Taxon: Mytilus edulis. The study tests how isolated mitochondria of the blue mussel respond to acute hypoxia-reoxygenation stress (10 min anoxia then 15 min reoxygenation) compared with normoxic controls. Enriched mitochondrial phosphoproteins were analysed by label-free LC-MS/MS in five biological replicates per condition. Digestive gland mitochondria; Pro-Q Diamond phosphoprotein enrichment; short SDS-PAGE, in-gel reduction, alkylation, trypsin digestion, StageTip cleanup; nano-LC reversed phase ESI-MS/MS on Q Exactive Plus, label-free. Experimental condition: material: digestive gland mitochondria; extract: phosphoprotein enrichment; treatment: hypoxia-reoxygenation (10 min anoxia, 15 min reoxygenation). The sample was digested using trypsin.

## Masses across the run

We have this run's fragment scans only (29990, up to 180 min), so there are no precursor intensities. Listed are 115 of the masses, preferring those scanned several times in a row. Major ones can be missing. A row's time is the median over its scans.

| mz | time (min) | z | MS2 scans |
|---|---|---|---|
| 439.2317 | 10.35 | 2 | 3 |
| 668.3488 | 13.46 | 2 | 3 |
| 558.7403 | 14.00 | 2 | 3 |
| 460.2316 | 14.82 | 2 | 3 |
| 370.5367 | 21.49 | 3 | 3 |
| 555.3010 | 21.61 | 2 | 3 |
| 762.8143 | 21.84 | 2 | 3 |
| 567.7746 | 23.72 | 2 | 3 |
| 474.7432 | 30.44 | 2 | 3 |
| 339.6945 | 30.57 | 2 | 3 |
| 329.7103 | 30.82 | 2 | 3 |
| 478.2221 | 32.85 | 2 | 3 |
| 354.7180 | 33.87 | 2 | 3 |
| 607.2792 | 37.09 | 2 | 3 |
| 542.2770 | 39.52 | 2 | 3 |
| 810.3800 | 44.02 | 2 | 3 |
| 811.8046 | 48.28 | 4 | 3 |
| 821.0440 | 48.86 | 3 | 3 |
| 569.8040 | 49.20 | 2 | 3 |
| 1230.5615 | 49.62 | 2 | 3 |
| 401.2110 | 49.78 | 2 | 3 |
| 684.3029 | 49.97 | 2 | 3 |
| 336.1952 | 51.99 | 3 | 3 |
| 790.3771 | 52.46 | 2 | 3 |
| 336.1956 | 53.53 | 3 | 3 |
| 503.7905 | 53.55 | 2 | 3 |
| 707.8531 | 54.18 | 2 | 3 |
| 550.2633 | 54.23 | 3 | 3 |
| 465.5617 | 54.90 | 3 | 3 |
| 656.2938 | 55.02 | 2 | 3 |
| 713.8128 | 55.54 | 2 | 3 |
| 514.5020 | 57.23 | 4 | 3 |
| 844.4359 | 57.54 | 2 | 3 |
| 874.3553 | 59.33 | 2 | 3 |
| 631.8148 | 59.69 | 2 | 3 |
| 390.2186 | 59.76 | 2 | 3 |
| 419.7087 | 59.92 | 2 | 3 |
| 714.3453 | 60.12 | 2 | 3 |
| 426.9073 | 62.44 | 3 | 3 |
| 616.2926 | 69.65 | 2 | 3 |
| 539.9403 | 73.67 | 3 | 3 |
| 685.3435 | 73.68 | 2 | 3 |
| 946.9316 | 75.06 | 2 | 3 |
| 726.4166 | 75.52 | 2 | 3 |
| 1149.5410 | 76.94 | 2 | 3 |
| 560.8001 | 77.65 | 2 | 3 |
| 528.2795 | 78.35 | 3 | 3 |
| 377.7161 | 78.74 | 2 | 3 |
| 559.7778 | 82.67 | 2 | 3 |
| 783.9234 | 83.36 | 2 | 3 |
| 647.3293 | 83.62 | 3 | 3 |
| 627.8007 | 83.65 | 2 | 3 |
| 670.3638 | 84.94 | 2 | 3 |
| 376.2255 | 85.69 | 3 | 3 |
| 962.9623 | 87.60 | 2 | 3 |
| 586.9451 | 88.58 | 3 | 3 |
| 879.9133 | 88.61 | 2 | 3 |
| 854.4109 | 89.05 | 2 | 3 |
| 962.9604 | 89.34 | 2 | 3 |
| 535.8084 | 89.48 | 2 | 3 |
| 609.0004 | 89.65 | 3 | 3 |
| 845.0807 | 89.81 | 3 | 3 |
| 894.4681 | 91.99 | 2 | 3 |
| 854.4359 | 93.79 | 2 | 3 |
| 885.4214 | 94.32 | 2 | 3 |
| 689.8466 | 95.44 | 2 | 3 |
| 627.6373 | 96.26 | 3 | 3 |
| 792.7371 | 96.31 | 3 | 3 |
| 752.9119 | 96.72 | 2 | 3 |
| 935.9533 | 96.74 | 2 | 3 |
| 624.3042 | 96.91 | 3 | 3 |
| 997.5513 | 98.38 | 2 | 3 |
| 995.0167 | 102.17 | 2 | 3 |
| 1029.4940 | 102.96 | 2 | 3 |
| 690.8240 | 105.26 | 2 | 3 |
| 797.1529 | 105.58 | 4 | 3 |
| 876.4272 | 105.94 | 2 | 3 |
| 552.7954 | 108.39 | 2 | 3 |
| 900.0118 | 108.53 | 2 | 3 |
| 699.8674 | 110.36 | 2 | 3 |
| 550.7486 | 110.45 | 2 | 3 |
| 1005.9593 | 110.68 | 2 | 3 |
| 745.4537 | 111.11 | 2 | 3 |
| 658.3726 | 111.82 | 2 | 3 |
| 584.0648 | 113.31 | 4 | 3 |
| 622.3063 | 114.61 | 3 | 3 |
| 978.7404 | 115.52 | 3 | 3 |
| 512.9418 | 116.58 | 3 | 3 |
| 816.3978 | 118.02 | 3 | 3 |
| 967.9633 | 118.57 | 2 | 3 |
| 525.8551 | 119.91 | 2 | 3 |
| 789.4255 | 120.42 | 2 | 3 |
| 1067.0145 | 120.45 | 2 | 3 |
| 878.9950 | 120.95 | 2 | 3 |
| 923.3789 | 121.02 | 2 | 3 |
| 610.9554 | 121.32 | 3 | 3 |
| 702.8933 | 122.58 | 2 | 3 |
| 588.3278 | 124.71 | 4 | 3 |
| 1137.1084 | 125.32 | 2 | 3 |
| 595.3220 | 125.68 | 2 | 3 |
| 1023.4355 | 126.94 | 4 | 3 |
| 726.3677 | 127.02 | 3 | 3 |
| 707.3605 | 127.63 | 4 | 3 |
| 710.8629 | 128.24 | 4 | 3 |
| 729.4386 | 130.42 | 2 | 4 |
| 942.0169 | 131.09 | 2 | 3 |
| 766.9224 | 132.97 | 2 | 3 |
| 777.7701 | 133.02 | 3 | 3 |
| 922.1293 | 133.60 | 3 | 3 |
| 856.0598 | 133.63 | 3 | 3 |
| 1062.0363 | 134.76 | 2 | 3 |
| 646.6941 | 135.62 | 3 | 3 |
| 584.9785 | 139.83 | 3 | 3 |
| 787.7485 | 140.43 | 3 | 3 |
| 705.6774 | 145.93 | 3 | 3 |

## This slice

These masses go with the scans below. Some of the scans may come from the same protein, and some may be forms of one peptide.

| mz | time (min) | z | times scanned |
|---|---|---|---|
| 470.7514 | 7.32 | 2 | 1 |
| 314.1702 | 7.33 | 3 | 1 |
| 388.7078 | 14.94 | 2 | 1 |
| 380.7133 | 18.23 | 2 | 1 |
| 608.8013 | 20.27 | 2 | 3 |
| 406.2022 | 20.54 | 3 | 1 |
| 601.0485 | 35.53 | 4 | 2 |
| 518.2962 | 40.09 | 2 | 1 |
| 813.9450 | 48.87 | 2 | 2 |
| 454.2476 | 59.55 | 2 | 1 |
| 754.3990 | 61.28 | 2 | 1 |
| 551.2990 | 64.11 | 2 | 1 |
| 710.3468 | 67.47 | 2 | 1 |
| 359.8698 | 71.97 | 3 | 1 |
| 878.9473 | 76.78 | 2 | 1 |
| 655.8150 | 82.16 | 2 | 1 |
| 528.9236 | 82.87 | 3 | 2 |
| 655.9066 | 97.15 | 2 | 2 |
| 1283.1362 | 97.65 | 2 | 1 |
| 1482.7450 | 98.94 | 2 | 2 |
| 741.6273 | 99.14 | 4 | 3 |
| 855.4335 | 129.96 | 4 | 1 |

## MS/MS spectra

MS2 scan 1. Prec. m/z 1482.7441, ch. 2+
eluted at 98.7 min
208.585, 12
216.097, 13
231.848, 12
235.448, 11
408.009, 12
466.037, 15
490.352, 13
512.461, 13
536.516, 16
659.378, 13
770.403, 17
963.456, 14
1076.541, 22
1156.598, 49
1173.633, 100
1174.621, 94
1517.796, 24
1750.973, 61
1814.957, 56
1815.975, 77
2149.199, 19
Ions assigned: y8 at 963.456 | y9 +L at 1076.541 | y13 at 1517.796 | y16 +PTV at 1814.957 | b2 +SQ at 216.097 | y16-CH4SO at 1750.973 | y16 isotope at 1815.975
Suggested sequence: SQVFSTAADNQPTVTIQVLEGERPM[Oxidation]TK at M+1 (0.55); something unlisted (0.45)
Protein: HSPA5 (MEDL_40066, A0A8S3T5E1), if the peptide is right

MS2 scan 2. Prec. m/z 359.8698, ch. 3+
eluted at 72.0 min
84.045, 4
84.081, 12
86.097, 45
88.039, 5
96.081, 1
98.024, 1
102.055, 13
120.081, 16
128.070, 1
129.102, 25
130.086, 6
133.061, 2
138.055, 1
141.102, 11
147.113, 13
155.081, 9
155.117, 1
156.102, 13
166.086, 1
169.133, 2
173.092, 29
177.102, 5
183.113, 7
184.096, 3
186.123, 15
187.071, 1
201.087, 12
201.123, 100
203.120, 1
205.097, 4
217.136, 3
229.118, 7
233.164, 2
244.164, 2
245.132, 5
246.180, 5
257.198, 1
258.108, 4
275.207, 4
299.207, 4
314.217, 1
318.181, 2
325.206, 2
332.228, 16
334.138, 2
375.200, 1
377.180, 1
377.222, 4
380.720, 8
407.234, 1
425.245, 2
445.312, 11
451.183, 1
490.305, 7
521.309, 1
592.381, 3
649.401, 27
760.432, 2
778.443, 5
Ions assigned: y1 +K at 147.113 | y2 +K at 275.207 | y3 +G at 332.228 | y4 +L at 445.312 | y5 +F at 592.381 | y6 +G at 649.401 | y6++ at 325.206 | y7 +E at 778.443 | y8++ +A at 425.245 | b2 +DI at 229.118 | y1-H2O at 129.102 | y1-NH3 at 130.086 | y2-H2O at 257.198 | y3-H2O at 314.217 | y7-H2O at 760.432 | y7-H2O++ at 380.720 | a1 at 88.039 | a2 at 201.123 | AE-CO internal at 173.092 | GF-CO internal at 177.102 | GK internal at 186.123 | EG internal at 187.071 | AE internal at 201.087 | GF internal at 205.097 | AEG internal at 258.108 | LGK internal at 299.207 | GFL internal at 318.181 | EGF internal at 334.138 | GFLG internal at 375.200 | imm E-H2O at 84.045 | imm K-NH3 at 84.081 | imm L/I at 86.097 | imm E at 102.055 | imm F at 120.081
Suggested sequence: DIAEGFLGKK (0.99)
Protein: HSPA5 (MEDL_40066, A0A8S3T5E1)

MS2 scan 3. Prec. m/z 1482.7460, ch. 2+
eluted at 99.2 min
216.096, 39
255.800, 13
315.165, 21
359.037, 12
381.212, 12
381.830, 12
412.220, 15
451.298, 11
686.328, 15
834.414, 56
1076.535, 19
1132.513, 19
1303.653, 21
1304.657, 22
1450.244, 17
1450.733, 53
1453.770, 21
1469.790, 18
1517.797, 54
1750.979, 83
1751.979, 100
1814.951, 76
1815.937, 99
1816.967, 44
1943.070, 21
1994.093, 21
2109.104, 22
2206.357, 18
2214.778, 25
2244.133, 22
Ions assigned: y7 at 834.414 | y9 +LE at 1076.535 | y11 +QV at 1303.653 | y13 +TI at 1517.797 | y16 +PTV at 1814.951 | b2 +SQ at 216.096 | b3 +V at 315.165 | b11-NH3 at 1132.513 | precursor-CH4SO++ at 1450.244 | y11 isotope at 1304.657 | precursor-CH4SO++ isotope at 1450.733
Suggested sequence: SQVFSTAADNQPTVTIQVLEGERPM[Oxidation]TK at M+1 (0.85); something unlisted (0.15)
Protein: HSPA5 (MEDL_40066, A0A8S3T5E1)

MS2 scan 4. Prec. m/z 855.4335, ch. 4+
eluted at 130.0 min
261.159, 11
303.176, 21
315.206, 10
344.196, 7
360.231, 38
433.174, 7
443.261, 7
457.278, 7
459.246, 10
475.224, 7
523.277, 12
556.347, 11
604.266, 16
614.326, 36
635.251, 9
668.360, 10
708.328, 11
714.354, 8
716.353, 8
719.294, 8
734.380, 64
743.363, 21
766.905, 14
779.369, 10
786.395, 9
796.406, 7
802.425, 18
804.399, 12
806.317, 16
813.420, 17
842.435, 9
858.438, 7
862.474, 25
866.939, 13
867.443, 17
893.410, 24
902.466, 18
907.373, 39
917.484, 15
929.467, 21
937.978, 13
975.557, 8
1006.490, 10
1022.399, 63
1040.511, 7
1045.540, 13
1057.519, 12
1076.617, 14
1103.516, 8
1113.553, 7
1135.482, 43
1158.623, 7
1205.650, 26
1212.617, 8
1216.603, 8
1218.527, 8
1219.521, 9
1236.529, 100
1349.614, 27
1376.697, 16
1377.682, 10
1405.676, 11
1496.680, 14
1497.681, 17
Ions assigned: y6 at 734.380 | y7 +K at 862.474 | y8 +I at 975.557 | y9 +T at 1076.617 | y10 +E at 1205.650 | y14++ at 766.905 | y15++ +A at 802.425 | y16++ +E at 866.939 | y17++ +A at 902.466 | y18++ +A at 937.978 | b4 at 433.174 | b6 +AM at 635.251 | b11 at 1103.516 | b12 +I at 1216.603 | b22++ at 1057.519 | y16-NH3++ at 858.438 | y18-NH3++ at 929.467 | b8-CH4SO at 796.406 | y16++ isotope at 867.443
Suggested sequence: AM[Oxidation]VDAMKPGSVIVDLAAEAGGNVETIKPGELYR at M+1 (0.65); something unlisted (0.35)
Protein: proton-translocating NAD(P)(+) transhydrogenase (MEDL_67660, A0A8S3VMN0), if the peptide is right

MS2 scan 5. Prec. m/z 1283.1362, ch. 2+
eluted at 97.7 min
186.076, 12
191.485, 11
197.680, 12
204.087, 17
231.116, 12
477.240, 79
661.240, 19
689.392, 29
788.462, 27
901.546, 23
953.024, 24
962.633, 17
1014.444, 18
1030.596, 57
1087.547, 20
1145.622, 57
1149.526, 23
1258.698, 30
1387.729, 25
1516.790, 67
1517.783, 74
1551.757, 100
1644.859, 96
Ions assigned: y5 at 477.240 | y7 +LV at 689.392 | y8 +V at 788.462 | y9 +I at 901.546 | y10 +E at 1030.596 | y11 +D at 1145.622 | y12 +I at 1258.698 | y13 +E at 1387.729 | y14 +E at 1516.790 | y15 +K at 1644.859 | b2 +VM at 231.116 | b6 at 661.240 | y14 isotope at 1517.783
Suggested sequence: VMEDADMKKEEIDEIVLVGGSTR at M+1 (0.99)
Protein: HSPA5 (MEDL_40066, A0A8S3T5E1)

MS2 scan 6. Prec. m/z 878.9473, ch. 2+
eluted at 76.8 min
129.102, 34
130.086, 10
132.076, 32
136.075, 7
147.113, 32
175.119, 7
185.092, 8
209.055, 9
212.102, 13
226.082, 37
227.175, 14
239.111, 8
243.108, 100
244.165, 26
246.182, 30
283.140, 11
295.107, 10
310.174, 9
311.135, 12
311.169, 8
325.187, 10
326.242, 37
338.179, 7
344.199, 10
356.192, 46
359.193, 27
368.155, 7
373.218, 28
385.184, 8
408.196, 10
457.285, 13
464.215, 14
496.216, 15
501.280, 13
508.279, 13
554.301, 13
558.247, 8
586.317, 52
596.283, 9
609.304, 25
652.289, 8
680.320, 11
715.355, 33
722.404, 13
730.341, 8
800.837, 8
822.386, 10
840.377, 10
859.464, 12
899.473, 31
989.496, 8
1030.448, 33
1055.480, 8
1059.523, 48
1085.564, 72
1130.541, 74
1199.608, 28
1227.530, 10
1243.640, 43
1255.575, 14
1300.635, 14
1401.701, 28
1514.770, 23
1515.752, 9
Ions assigned: y1 +K at 147.113 | y2 +V at 246.182 | y4 +FD at 508.279 | y6 +TI at 722.404 | y7 +H at 859.464 | y9 +PE at 1085.564 | y10 +N at 1199.608 | y11 +T at 1300.635 | y12 +T at 1401.701 | y13 +L at 1514.770 | b2 +NQ at 243.108 | b3 +L at 356.192 | y1-H2O at 129.102 | y1-NH3 at 130.086 | b2-NH3 at 226.082 | b3-H2O at 338.179 | EHT internal at 368.155
Suggested sequence: NQLTTNPEHTIFDVK (0.99)
Protein: a variant or close relative of HSPA5 (MEDL_40066, A0A8S3T5E1)

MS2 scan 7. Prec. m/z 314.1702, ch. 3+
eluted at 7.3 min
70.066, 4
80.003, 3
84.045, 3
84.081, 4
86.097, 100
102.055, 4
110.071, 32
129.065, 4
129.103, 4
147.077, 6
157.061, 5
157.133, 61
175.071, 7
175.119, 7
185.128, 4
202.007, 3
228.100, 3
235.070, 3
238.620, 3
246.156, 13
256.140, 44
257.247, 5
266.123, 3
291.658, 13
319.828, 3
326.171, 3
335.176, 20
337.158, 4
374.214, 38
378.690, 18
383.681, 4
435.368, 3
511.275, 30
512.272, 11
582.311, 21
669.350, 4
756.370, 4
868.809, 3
Ions assigned: y1 +R at 175.119 | y2 +A at 246.156 | y3 +Q at 374.214 | y4 +H at 511.275 | y4++ at 256.140 | y5 +A at 582.311 | y5++ at 291.658 | y6 +S at 669.350 | y6++ at 335.176 | y7 +S at 756.370 | y7++ at 378.690 | b2 +AL at 185.128 | y6-H2O++ at 326.171 | a2 at 157.133 | SS-CO internal at 147.077 | SS-H2O internal at 157.061 | SS internal at 175.071 | HQ internal at 266.123 | imm Q-NH3 at 84.045 | imm L/I at 86.097 | imm H at 110.071
Suggested sequence: ALSSAHQAR (0.99)
Protein: HSPA5 (MEDL_40066, A0A8S3T5E1)

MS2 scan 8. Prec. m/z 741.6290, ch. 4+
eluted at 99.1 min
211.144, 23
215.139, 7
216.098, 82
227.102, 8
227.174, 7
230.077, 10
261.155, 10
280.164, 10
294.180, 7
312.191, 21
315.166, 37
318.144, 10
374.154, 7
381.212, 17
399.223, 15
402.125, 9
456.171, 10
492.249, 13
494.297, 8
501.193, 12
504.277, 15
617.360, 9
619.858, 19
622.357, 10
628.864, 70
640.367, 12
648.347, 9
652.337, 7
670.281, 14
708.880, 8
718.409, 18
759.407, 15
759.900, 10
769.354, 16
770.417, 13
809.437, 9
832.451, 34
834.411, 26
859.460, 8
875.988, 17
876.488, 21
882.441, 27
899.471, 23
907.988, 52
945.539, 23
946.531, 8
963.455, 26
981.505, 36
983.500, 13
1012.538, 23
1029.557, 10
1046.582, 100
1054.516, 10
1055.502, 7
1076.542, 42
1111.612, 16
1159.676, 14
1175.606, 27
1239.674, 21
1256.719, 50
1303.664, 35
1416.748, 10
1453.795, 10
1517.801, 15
Ions assigned: y4 at 492.249 | y5 +R at 648.347 | y7 +GE at 834.411 | y8 +E at 963.455 | y9 +L at 1076.542 | y10 +V at 1175.606 | y11 +Q at 1303.664 | y11++ at 652.337 | y12 +I at 1416.748 | y12++ at 708.880 | y13 +T at 1517.801 | y13++ at 759.407 | y15++ +TV at 859.460 | y16++ +P at 907.988 | b2 +SQ at 216.098 | b3 +V at 315.166 | y7-CH4SO at 770.417 | y9-CH4SO at 1012.538 | y10-CH4SO at 1111.612 | y11-CH4SO at 1239.674 | y13-CH4SO at 1453.795 | y16-CH4SO++ at 875.988 | y16-NH3++ at 899.471 | PTVT internal at 399.223 | PTVTIQ internal at 640.367 | y16-CH4SO++ isotope at 876.488
Suggested sequence: SQVFSTAADNQPTVTIQVLEGERPM[Oxidation]TK (0.99)
Protein: HSPA5 (MEDL_40066, A0A8S3T5E1)

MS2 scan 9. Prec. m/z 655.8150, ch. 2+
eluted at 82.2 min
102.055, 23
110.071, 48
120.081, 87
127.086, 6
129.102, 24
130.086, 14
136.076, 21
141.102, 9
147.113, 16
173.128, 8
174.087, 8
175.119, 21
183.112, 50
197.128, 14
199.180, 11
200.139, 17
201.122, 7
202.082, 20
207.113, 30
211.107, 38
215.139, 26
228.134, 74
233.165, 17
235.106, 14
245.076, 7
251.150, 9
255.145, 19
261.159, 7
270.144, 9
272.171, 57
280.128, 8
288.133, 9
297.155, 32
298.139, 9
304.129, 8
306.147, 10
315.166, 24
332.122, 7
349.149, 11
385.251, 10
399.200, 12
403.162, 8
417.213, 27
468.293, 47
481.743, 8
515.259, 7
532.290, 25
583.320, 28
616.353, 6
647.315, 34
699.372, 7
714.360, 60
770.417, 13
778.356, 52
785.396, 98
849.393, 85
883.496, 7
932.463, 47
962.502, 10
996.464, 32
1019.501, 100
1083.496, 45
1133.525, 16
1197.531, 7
Ions assigned: y1 +R at 175.119 | y2 +P at 272.171 | y3 +I at 385.251 | y4 +M[Oxidation] at 532.290 | y5 +D at 647.315 | y6 +M at 778.356 | y7 +A at 849.393 | y8 +F at 996.464 | y9 +S at 1083.496 | y10 +N at 1197.531 | b2 +LN at 228.134 | b3 +S at 315.166 | y2-NH3 at 255.145 | y4-CH4SO at 468.293 | y5-CH4SO at 583.320 | y6-CH4SO at 714.360 | y7-CH4SO at 785.396 | y8-CH4SO at 932.463 | y9-CH4SO at 1019.501 | b2-NH3 at 211.107 | b3-H2O at 297.155 | b3-NH3 at 298.139 | b5-H2O at 515.259 | a2 at 200.139 | NS-CO internal at 174.087 | NS internal at 202.082 | SF-CO internal at 207.113 | SF internal at 235.106 | SFA-H2O internal at 288.133 | SFA internal at 306.147 | NSF internal at 349.149 | imm F at 120.081
Suggested sequence: LNSFAMDM[Oxidation]IPR (0.99)
Protein: proton-translocating NAD(P)(+) transhydrogenase (MEDL_67660, A0A8S3VMN0)

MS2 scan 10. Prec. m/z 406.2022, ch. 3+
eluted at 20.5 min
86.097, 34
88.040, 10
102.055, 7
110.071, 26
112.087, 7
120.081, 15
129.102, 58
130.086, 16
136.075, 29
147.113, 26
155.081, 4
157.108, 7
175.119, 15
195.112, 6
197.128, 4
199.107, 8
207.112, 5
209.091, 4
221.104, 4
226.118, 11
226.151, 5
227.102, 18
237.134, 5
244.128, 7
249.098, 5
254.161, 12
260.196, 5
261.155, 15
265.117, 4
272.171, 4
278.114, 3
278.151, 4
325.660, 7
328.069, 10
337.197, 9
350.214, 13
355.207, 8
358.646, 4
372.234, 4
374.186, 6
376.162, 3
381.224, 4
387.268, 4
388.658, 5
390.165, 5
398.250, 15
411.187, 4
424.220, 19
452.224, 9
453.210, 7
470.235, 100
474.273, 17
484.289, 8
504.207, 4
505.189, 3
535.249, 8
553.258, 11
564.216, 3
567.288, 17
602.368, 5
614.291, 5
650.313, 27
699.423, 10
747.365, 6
Ions assigned: y1 +K at 147.113 | y2 +N at 261.155 | y3 +Y at 424.220 | y4 +E at 553.258 | y5 +P at 650.313 | y5++ at 325.660 | y6 +P at 747.365 | y6++ at 374.186 | b2 +RP at 254.161 | b3 +T at 355.207 | b4 +D at 470.235 | b5 +P at 567.288 | y1-H2O at 129.102 | y1-NH3 at 130.086 | y2-NH3 at 244.128 | y4-H2O at 535.249 | b2-NH3 at 237.134 | b3-H2O at 337.197 | b4-H2O at 452.224 | b4-NH3 at 453.210 | PP internal at 195.112 | PT internal at 199.107 | PE-H2O internal at 209.091 | PE internal at 227.102 | YN internal at 278.114 | PEY internal at 390.165 | PTDP internal at 411.187 | PEYN internal at 504.207 | imm D at 88.040 | imm E at 102.055 | imm R-NH3 at 112.087 | imm Y at 136.075
Suggested sequence: RPTDPPEYNK (0.99)
Protein: proton-translocating NAD(P)(+) transhydrogenase (MEDL_67660, A0A8S3VMN0)

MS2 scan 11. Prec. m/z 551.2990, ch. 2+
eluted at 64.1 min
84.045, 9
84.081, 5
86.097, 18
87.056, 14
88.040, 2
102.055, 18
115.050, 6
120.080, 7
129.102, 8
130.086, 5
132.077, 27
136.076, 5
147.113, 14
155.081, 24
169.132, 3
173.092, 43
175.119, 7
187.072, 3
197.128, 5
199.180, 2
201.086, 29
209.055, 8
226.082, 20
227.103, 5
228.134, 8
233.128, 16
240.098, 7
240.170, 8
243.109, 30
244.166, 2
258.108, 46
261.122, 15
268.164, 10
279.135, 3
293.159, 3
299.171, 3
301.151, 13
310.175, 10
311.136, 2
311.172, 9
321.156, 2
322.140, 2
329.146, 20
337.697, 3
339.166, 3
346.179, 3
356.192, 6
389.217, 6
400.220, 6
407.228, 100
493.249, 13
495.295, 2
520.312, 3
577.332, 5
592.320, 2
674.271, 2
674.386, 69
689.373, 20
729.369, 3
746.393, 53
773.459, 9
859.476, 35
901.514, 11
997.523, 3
Ions assigned: y1 +K at 147.113 | y2 +Y at 310.175 | y3 +P at 407.228 | y4 +I at 520.312 | y5 +G at 577.332 | y6 +P at 674.386 | y6++ at 337.697 | y7 +V at 773.459 | y9 +GA at 901.514 | b2 +AE at 201.086 | b3 +G at 258.108 | b4 +A at 329.146 | y1-H2O at 129.102 | y1-NH3 at 130.086 | y3-H2O at 389.217 | b3-H2O at 240.098 | b4-H2O at 311.136 | a2 at 173.092 | a4 at 301.151 | PG internal at 155.081 | VP-CO internal at 169.132 | EG internal at 187.072 | VP internal at 197.128 | GAV internal at 228.134 | PY-CO internal at 233.128 | PY internal at 261.122 | AVP internal at 268.164 | imm E-H2O at 84.045 | imm K-NH3 at 84.081 | imm L/I at 86.097 | imm E at 102.055 | imm Y at 136.076
Suggested sequence: AEGAVPGIPYK (0.99)
Protein: proton-translocating NAD(P)(+) transhydrogenase (MEDL_67660, A0A8S3VMN0)

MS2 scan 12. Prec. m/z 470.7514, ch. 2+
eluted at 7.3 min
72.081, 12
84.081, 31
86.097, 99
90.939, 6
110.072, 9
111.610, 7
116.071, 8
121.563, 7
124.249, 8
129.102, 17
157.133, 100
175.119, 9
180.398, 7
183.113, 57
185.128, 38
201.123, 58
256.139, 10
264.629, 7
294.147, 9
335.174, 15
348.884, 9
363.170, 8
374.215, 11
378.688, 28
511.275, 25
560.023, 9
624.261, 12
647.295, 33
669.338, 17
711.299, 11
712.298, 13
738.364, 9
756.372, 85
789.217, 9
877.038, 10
Same neutral mass as scan 7, in a different charge state and at about the same time. Shared peaks include scan 7's y1, y3, y4, y4++, y6, y6++, y7 and y7++.
Ions assigned: y1 +R at 175.119 | y3 +QA at 374.215 | y4 +H at 511.275 | y4++ at 256.139 | y6 +SA at 669.338 | y6++ at 335.174 | y7 +S at 756.372 | y7++ at 378.688 | b2 +AL at 185.128 | y7-H2O at 738.364 | a2 at 157.133 | LS-H2O internal at 183.113 | LS internal at 201.123 | imm L/I at 86.097 | imm H at 110.072
Suggested sequence: ALSSAHQAR (0.98)
Protein: HSPA5 (MEDL_40066, A0A8S3T5E1)

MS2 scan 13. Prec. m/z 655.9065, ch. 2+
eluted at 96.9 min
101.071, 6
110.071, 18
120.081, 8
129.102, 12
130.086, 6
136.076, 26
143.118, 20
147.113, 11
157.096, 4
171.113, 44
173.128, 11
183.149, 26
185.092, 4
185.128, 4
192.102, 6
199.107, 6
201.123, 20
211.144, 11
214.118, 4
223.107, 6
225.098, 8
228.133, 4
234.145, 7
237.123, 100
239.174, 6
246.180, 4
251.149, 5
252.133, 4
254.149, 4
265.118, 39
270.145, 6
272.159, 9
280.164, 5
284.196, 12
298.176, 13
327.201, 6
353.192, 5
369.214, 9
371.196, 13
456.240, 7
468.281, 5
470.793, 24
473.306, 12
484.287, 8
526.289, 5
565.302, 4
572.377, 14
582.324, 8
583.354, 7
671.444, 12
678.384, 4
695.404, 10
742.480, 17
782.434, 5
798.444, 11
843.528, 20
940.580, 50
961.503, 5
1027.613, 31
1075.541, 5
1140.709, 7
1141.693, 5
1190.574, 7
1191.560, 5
Ions assigned: y1 +K at 147.113 | y2 +V at 246.180 | y4 +NL at 473.306 | y5 +V at 572.377 | y6 +V at 671.444 | y7 +A at 742.480 | y8 +T at 843.528 | y9 +P at 940.580 | y9++ at 470.793 | y10 +S at 1027.613 | b2 +VA at 171.113 | b3 +I at 284.196 | b5 +SP at 468.281 | y1-H2O at 129.102 | y1-NH3 at 130.086 | a2 at 143.118 | PTA-H2O internal at 252.133 | AIS-H2O internal at 254.149 | PTA internal at 270.145 | AIS internal at 272.159 | ISP-H2O internal at 280.164 | ISP internal at 298.176 | VNL internal at 327.201 | AISP internal at 369.214 | PTAVVN internal at 582.324
Suggested sequence: VAISPTAVVNLVK (0.99)
Protein: proton-translocating NAD(P)(+) transhydrogenase (MEDL_67660, A0A8S3VMN0)

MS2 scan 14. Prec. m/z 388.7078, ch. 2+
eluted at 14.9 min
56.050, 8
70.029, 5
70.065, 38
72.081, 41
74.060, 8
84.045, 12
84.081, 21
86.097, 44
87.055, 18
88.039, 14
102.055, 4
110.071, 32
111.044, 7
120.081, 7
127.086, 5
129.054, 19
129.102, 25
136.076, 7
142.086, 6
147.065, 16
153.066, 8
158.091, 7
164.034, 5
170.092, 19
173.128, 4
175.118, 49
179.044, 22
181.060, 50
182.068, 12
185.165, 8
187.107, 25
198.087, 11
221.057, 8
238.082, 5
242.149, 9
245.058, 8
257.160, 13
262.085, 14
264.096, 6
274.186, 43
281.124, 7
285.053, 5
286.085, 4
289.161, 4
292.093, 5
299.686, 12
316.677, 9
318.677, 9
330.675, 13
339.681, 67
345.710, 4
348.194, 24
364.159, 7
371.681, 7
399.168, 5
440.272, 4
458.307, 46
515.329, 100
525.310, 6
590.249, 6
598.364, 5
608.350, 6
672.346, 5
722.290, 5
Ions assigned: y1 +R at 175.118 | y2 +V at 274.186 | y4 +AI at 458.307 | y5 +G at 515.329 | b2 +NM[Oxidation] at 262.085 | y1-NH3 at 158.091 | y2-NH3 at 257.160 | y6-CH4SO at 598.364 | b2-CH4SO at 198.087 | b2-NH3 at 245.058 | a1 at 87.055 | GAI internal at 242.149 | imm V at 72.081 | imm L/I at 86.097
Suggested sequence: NM[Oxidation]GAIVR (0.90)
Protein: proton-translocating NAD(P)(+) transhydrogenase (MEDL_67660, A0A8S3VMN0)

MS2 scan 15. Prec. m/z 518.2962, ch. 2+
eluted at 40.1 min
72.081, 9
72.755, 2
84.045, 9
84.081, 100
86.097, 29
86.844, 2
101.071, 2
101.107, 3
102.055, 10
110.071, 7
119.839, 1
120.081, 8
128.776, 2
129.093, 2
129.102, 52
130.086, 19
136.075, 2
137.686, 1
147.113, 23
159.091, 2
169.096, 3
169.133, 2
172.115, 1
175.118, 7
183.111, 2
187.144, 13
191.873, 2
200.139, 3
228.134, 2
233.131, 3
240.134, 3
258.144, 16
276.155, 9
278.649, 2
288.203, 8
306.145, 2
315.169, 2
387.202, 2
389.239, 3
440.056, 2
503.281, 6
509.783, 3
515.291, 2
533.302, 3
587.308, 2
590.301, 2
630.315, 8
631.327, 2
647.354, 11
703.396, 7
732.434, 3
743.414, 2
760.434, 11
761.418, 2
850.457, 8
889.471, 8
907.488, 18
Ions assigned: y1 +K at 147.113 | y2 +E at 276.155 | y3 +I at 389.239 | y4 +N at 503.281 | y6 +TV at 703.396 | y7 +F at 850.457 | y8 +G at 907.488 | b5 at 533.302 | b6 +N at 647.354 | b7 +I at 760.434 | b8 +E at 889.471 | y1-H2O at 129.102 | y1-NH3 at 130.086 | y2-H2O at 258.144 | b2-NH3 at 169.096 | b5-H2O at 515.291 | b7-NH3 at 743.414 | a1 at 101.107 | a7 at 732.434 | precursor-NH3++ at 509.783 | NI-CO internal at 200.139 | NI internal at 228.134 | GFT internal at 306.145 | imm V at 72.081 | imm E-H2O at 84.045 | imm K-NH3 at 84.081 | imm L/I at 86.097 | imm E at 102.055 | imm F at 120.081
Suggested sequence: KGFTVNIEK (0.99)
Protein: proton-translocating NAD(P)(+) transhydrogenase (MEDL_67660, A0A8S3VMN0)

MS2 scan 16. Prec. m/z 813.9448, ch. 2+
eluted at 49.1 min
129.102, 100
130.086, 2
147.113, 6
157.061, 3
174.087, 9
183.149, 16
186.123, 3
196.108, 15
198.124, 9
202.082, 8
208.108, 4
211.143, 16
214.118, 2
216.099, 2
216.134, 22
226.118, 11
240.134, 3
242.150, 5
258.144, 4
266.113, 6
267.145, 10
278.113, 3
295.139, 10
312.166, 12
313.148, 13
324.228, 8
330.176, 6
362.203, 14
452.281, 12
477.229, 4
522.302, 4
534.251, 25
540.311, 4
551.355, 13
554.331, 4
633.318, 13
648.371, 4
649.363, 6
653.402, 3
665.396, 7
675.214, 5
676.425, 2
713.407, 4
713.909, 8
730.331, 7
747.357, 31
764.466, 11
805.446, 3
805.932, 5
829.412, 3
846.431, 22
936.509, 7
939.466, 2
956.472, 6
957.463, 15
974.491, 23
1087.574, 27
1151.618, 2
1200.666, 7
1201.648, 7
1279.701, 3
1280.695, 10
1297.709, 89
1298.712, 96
Ions assigned: y1 +K at 147.113 | y3 +SQ at 362.203 | y4 +D at 477.229 | y5 +G at 534.251 | y6 +V at 633.318 | y7 +N at 747.357 | y8 +V at 846.431 | y9 +Q at 974.491 | y10 +I at 1087.574 | y11 +I at 1200.666 | y12 +P at 1297.709 | y12++ at 649.363 | y13++ +K at 713.407 | b2 +NS at 202.082 | b3 +K at 330.176 | b5 +PI at 540.311 | b6 +I at 653.402 | y1-H2O at 129.102 | y1-NH3 at 130.086 | y2-NH3 at 258.144 | y7-NH3 at 730.331 | y8-NH3 at 829.412 | y9-H2O at 956.472 | y9-NH3 at 957.463 | y12-H2O at 1279.701 | y12-NH3 at 1280.695 | b3-H2O at 312.166 | b3-NH3 at 313.148 | b5-H2O at 522.302 | a2 at 174.087 | PI-CO internal at 183.149 | VN-CO internal at 186.123 | SK-H2O internal at 198.124 | PI internal at 211.143 | VN internal at 214.118 | SQ internal at 216.099 | SK internal at 216.134 | IQ internal at 242.150 | PII internal at 324.228 | PIIQV internal at 551.355 | PIIQVN internal at 665.396 | y12 isotope at 1298.712
Suggested sequence: NSKPIIQVNVGDSQK (0.99)
Protein: HSPA5 (MEDL_40066, A0A8S3T5E1)

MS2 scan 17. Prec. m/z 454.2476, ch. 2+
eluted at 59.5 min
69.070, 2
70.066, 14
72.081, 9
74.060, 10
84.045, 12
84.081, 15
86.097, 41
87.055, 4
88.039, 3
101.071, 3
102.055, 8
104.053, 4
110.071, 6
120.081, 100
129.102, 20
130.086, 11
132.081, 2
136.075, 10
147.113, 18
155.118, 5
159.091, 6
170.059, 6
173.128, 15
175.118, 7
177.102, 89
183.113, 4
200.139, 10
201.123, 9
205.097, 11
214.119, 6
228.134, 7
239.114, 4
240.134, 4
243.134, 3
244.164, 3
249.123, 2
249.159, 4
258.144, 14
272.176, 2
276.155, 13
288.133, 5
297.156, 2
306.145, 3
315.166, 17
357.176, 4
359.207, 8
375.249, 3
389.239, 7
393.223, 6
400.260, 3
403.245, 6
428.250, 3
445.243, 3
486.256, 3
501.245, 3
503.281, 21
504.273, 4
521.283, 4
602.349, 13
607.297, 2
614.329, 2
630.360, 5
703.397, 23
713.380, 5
Against scan 15, this peptide measures about 128.10 Da lighter. The peaks in common include scan 15's y1, y2, y3, y4 and y6.
Ions assigned: y1 +K at 147.113 | y2 +E at 276.155 | y3 +I at 389.239 | y4 +N at 503.281 | y5 +V at 602.349 | y6 +T at 703.397 | b2 +GF at 205.097 | b3 +T at 306.145 | y1-H2O at 129.102 | y1-NH3 at 130.086 | y2-H2O at 258.144 | y4-NH3 at 486.256 | b3-H2O at 288.133 | b5-H2O at 501.245 | b6-H2O at 614.329 | a2 at 177.102 | precursor-H2O++ at 445.243 | TV-CO internal at 173.128 | TV-H2O internal at 183.113 | NI-CO internal at 200.139 | TV internal at 201.123 | VN internal at 214.119 | NI internal at 228.134 | IE internal at 243.134 | FT internal at 249.123 | TVN-H2O internal at 297.156 | TVN internal at 315.166 | NIE internal at 357.176 | TVNI internal at 428.250 | imm V at 72.081 | imm T at 74.060 | imm E-H2O at 84.045 | imm K-NH3 at 84.081 | imm L/I at 86.097 | imm N at 87.055 | imm E at 102.055 | imm F at 120.081
Suggested sequence: GFTVNIEK (0.99)
Protein: proton-translocating NAD(P)(+) transhydrogenase (MEDL_67660, A0A8S3VMN0)

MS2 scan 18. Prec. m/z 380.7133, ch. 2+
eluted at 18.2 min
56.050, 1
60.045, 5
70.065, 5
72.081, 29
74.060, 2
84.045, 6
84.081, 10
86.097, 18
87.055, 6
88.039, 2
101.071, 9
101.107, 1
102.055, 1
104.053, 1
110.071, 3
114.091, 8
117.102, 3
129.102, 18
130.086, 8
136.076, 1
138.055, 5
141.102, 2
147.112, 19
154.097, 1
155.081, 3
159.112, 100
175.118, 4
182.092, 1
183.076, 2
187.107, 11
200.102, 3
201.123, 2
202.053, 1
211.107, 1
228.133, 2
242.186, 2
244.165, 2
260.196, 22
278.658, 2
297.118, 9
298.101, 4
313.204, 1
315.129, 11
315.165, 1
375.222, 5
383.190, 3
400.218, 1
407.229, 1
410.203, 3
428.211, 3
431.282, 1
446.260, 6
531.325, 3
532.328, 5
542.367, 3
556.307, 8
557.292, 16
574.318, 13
Ions assigned: y1 +K at 147.112 | y2 +I at 260.196 | y3 +D at 375.222 | y4 +A at 446.260 | y5 +Q at 574.318 | b2 +SV at 187.107 | b3 +Q at 315.165 | y1-H2O at 129.102 | y1-NH3 at 130.086 | y2-H2O at 242.186 | y5-H2O at 556.307 | y5-NH3 at 557.292 | y5-H2O++ at 278.658 | a1 at 60.045 | a2 at 159.112 | QA internal at 200.102 | VQ internal at 228.133 | QAD internal at 315.129 | QADI internal at 428.211 | imm V at 72.081 | imm Q-NH3 at 84.045 | imm K-NH3 at 84.081 | imm L/I at 86.097 | imm D at 88.039 | imm Q at 101.071 | imm K at 101.107
Suggested sequence: SVQADIK (0.98)
Protein: HSPA5 (MEDL_40066, A0A8S3T5E1)

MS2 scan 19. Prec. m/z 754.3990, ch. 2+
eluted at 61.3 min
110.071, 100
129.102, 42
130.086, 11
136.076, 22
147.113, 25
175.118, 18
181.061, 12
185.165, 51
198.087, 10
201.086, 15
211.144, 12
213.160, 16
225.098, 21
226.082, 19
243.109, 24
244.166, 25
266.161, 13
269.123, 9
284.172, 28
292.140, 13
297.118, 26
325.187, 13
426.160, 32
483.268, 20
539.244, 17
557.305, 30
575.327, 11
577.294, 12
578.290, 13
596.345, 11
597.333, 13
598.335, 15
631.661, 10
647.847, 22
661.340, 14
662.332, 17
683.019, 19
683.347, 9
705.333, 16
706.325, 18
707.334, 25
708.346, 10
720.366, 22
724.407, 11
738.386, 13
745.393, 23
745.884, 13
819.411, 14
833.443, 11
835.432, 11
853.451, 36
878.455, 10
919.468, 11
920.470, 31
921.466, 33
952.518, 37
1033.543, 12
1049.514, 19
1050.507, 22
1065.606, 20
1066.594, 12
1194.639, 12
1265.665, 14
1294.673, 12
Ions assigned: y1 +K at 147.113 | y2 +H at 284.172 | y4 +AQ at 483.268 | y5 +L at 596.345 | y6 +Q at 724.407 | y7 +E at 853.451 | y8 +V at 952.518 | y9 +L at 1065.606 | y10 +E at 1194.639 | y11 +A at 1265.665 | b2 +QN at 243.109 | y1-H2O at 129.102 | y1-NH3 at 130.086 | y2-H2O at 266.161 | y7-H2O at 835.432 | b2-H2O at 225.098 | b2-NH3 at 226.082 | b3-NH3 at 297.118 | b4-NH3 at 426.160 | b5-NH3 at 539.244 | precursor-H2O++ at 745.393 | precursor-NH3++ at 745.884 | LV-CO internal at 185.165 | AE internal at 201.086 | LV internal at 213.160 | imm H at 110.071
Suggested sequence: QNAELVEQLAQHK (0.99)
Protein: proton-translocating NAD(P)(+) transhydrogenase (MEDL_67660, A0A8S3VMN0)

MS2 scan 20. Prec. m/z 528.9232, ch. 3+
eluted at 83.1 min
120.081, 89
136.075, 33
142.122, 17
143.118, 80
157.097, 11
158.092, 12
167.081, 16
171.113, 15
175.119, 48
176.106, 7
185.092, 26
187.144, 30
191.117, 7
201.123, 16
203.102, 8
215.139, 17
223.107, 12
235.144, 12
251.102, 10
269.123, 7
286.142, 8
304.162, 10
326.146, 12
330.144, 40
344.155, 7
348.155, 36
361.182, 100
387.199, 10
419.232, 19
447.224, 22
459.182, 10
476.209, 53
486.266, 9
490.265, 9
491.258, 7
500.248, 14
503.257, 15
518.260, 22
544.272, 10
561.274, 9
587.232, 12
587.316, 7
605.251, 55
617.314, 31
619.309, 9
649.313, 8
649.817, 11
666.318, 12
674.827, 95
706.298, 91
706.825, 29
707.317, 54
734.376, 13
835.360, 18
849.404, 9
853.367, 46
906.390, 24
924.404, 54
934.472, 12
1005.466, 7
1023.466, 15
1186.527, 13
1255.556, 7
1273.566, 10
Ions assigned: y1 +R at 175.119 | y2 +E at 304.162 | y3 +G at 361.182 | y4 +D at 476.209 | y5 +E at 605.251 | y6 +T at 706.298 | y7 +F at 853.367 | y8 +A at 924.404 | y9 +V at 1023.466 | y10 +Y at 1186.527 | y11 +S at 1273.566 | b2 +IT at 215.139 | y1-NH3 at 158.092 | y3-NH3 at 344.155 | y4-NH3 at 459.182 | y7-H2O at 835.360 | y8-H2O at 906.390 | y9-H2O at 1005.466 | y11-H2O at 1255.556 | b5-H2O at 544.272 | a2 at 187.144 | VA-CO internal at 143.118 | PS-CO internal at 157.097 | PS-H2O internal at 167.081 | VA internal at 171.113 | PS internal at 185.092 | SY-CO internal at 223.107 | SY internal at 251.102 | PSY-H2O internal at 330.144 | PSY internal at 348.155 | VAFT internal at 419.232 | PSYV internal at 447.224 | PSYVA internal at 518.260 | imm F at 120.081 | imm Y at 136.075
Suggested sequence: ITPSYVAFTEDGER (0.99)
Protein: HSPA5 (MEDL_40066, A0A8S3T5E1)

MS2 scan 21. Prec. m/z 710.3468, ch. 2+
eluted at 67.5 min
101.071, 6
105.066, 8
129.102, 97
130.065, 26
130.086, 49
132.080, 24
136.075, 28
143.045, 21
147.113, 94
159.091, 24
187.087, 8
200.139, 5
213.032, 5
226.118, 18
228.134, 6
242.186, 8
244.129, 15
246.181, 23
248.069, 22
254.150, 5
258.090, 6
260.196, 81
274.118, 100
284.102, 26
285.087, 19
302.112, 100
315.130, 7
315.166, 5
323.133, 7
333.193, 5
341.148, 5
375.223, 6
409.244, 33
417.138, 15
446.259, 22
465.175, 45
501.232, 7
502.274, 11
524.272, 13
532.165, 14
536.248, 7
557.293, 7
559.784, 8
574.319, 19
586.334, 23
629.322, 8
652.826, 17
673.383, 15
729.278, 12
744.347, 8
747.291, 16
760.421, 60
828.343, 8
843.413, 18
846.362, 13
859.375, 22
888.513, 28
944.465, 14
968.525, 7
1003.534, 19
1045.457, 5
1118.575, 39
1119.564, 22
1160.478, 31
Against scan 18, this peptide measures about 659.27 Da heavier. Shared peaks include that scan's y1, y2, y3, y4 and y5. Moved by the same mass: that scan's b2 to 846.362 (b7 here).
Ions assigned: y1 +K at 147.113 | y2 +I at 260.196 | y3 +D at 375.223 | y4 +A at 446.259 | y5 +Q at 574.319 | y6 +V at 673.383 | y7 +S at 760.421 | y8 +K at 888.513 | y9 +D at 1003.534 | y9++ at 502.274 | y10 +D at 1118.575 | y10++ at 559.784 | y11++ +W at 652.826 | b2 +DW at 302.112 | b3 +D at 417.138 | b4 +D at 532.165 | b6 +KS at 747.291 | b7 +V at 846.362 | b9 +QA at 1045.457 | b10 +D at 1160.478 | y1-H2O at 129.102 | y1-NH3 at 130.086 | y2-H2O at 242.186 | y5-NH3 at 557.293 | b2-H2O at 284.102 | b6-H2O at 729.278 | b7-H2O at 828.343 | a2 at 274.118 | VQ-CO internal at 200.139 | VQ internal at 228.134 | DK internal at 244.129 | QAD internal at 315.130 | SVQ internal at 315.166 | imm Q at 101.071 | imm W at 159.091
Suggested sequence: DWDDKSVQADIK (0.90)
Protein: HSPA5 (MEDL_40066, A0A8S3T5E1)

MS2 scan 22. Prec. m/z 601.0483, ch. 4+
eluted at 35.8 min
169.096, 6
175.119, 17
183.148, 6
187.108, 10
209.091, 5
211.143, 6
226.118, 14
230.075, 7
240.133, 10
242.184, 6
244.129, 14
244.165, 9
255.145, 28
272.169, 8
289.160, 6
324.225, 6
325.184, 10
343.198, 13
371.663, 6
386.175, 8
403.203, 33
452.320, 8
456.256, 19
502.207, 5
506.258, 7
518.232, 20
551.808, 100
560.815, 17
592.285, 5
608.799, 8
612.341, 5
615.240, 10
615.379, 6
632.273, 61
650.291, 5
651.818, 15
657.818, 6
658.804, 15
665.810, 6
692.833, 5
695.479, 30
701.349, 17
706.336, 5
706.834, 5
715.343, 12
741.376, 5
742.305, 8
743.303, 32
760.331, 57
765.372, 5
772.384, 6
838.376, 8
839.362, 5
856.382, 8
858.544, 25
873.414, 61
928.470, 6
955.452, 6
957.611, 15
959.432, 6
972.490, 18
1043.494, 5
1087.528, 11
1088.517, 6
Ions assigned: y1 +R at 175.119 | y2 +N at 289.160 | y3 +N at 403.203 | y4 +D at 518.232 | y5 +N at 632.273 | y6 +Q at 760.331 | y7 +I at 873.414 | y8 +V at 972.490 | y11++ +N[Deamidated]NI at 657.818 | b2 +VS at 187.108 | b5 +AED at 502.207 | b10 at 959.432 | b11 +K at 1087.528 | b13++ +N[Deamidated]N at 658.804 | b14++ +I at 715.343 | y3-NH3 at 386.175 | y5-NH3 at 615.240 | y6-NH3 at 743.303 | y6-H2O++ at 371.663 | y7-NH3 at 856.382 | y8-NH3 at 955.452 | b2-H2O at 169.096 | b3-H2O at 240.133 | b13-NH3++ at 650.291 | b14-H2O++ at 706.336 | b14-NH3++ at 706.834 | N[Deamidated]N internal at 230.075 | DK internal at 244.129
Suggested sequence: VSAEDKGTGNKN[Deamidated]NIVIQNDNNR (0.40); VSAEDKGTGNKNN[Deamidated]IVIQNDNNR (0.35); VSAEDKGTGN[Deamidated]KNNIVIQNDNNR (0.15)
Protein: HSPA5 (MEDL_40066, A0A8S3T5E1)

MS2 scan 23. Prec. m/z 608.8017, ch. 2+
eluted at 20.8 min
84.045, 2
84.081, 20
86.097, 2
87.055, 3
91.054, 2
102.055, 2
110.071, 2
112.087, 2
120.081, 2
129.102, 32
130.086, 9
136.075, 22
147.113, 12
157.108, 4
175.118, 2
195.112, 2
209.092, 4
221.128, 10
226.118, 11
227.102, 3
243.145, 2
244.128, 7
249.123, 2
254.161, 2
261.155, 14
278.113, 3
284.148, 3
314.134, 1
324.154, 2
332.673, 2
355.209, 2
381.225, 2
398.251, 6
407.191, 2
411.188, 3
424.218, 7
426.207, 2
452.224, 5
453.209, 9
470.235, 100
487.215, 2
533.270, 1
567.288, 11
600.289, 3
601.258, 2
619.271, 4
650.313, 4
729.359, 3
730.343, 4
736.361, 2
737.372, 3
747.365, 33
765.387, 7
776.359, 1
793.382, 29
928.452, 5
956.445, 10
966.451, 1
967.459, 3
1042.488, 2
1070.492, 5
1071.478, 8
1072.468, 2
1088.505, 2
Same neutral mass as scan 10, at another charge and at about the same time. Shared peaks include that scan's b3, b4, b5, y1, y2, y3, y5 and y6.
Ions assigned: y1 +K at 147.113 | y2 +N at 261.155 | y3 +Y at 424.218 | y5 +PE at 650.313 | y6 +P at 747.365 | b2 +RP at 254.161 | b3 +T at 355.209 | b4 +D at 470.235 | b5 +P at 567.288 | b5++ at 284.148 | b6++ +P at 332.673 | b7 +E at 793.382 | b8 +Y at 956.445 | b9 +N at 1070.492 | y1-H2O at 129.102 | y1-NH3 at 130.086 | y2-H2O at 243.145 | y2-NH3 at 244.128 | y3-NH3 at 407.191 | y6-H2O at 729.359 | y6-NH3 at 730.343 | y9-H2O at 1042.488 | b4-H2O at 452.224 | b4-NH3 at 453.209 | b7-NH3 at 776.359 | a7 at 765.387 | a8 at 928.452 | precursor-NH3++ at 600.289 | PP internal at 195.112 | PE-H2O internal at 209.092 | PE internal at 227.102 | YN internal at 278.113 | PTD internal at 314.134 | PPE internal at 324.154 | PTDP internal at 411.188 | PPEY internal at 487.215 | PPEYN internal at 601.258 | imm E-H2O at 84.045 | imm K-NH3 at 84.081 | imm N at 87.055 | imm E at 102.055 | imm R-NH3 at 112.087 | imm Y at 136.075
Suggested sequence: RPTDPPEYNK (0.99)
Protein: proton-translocating NAD(P)(+) transhydrogenase (MEDL_67660, A0A8S3VMN0)

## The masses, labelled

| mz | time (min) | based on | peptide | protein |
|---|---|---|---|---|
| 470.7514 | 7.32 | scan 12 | ALSSAHQAR | HSPA5 (A0A8S3T5E1) |
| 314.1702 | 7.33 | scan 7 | ALSSAHQAR | HSPA5 (A0A8S3T5E1) |
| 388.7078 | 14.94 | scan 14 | NM[Oxidation]GAIVR | proton-translocating NAD(P)(+) transhydrogenase (A0A8S3VMN0) |
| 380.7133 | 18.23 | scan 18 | SVQADIK | HSPA5 (A0A8S3T5E1) |
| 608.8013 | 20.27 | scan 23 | RPTDPPEYNK | proton-translocating NAD(P)(+) transhydrogenase (A0A8S3VMN0) |
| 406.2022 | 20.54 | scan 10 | RPTDPPEYNK | proton-translocating NAD(P)(+) transhydrogenase (A0A8S3VMN0) |
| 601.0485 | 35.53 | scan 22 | VSAEDKGTGNKN[Deamidated]NIVIQNDNNR (site uncertain) | HSPA5 (A0A8S3T5E1) |
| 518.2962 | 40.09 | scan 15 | KGFTVNIEK | proton-translocating NAD(P)(+) transhydrogenase (A0A8S3VMN0) |
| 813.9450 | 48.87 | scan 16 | NSKPIIQVNVGDSQK | HSPA5 (A0A8S3T5E1) |
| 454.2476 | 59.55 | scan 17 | GFTVNIEK | proton-translocating NAD(P)(+) transhydrogenase (A0A8S3VMN0) |
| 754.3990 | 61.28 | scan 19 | QNAELVEQLAQHK | proton-translocating NAD(P)(+) transhydrogenase (A0A8S3VMN0) |
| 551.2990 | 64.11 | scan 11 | AEGAVPGIPYK | proton-translocating NAD(P)(+) transhydrogenase (A0A8S3VMN0) |
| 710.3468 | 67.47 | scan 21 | DWDDKSVQADIK | HSPA5 (A0A8S3T5E1) |
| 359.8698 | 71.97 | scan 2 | DIAEGFLGKK | HSPA5 (A0A8S3T5E1) |
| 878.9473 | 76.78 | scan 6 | NQLTTNPEHTIFDVK | a variant or close relative of HSPA5 (A0A8S3T5E1) |
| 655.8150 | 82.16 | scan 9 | LNSFAMDM[Oxidation]IPR | proton-translocating NAD(P)(+) transhydrogenase (A0A8S3VMN0) |
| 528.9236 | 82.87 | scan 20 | ITPSYVAFTEDGER | HSPA5 (A0A8S3T5E1) |
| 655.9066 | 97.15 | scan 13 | VAISPTAVVNLVK | proton-translocating NAD(P)(+) transhydrogenase (A0A8S3VMN0) |
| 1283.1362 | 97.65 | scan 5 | VMEDADMKKEEIDEIVLVGGSTR at M+1 | HSPA5 (A0A8S3T5E1) |
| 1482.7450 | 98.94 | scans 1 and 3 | SQVFSTAADNQPTVTIQVLEGERPM[Oxidation]TK at M+1 | HSPA5 (A0A8S3T5E1) |
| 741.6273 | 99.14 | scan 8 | SQVFSTAADNQPTVTIQVLEGERPM[Oxidation]TK | HSPA5 (A0A8S3T5E1) |
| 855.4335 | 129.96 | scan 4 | AM[Oxidation]VDAMKPGSVIVDLAAEAGGNVETIKPGELYR at M+1 (uncertain) | proton-translocating NAD(P)(+) transhydrogenase (A0A8S3VMN0), if the peptide is right |

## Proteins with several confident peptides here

- Scans 2, 3, 5, 6, 7, 8, 12, 16, 18, 20, 21 and 22: 10 peptides of HSPA5 (MEDL_40066, A0A8S3T5E1) or of its close relatives. Scan 1 may belong here too.
- Scans 9, 10, 11, 13, 14, 15, 17, 19 and 23: 8 peptides of proton-translocating NAD(P)(+) transhydrogenase (MEDL_67660, A0A8S3VMN0). These scans cover residues 40-50, 67-88, 148-171, 237-243 and 566-575 of its 665 residues. Scan 4 may belong here too.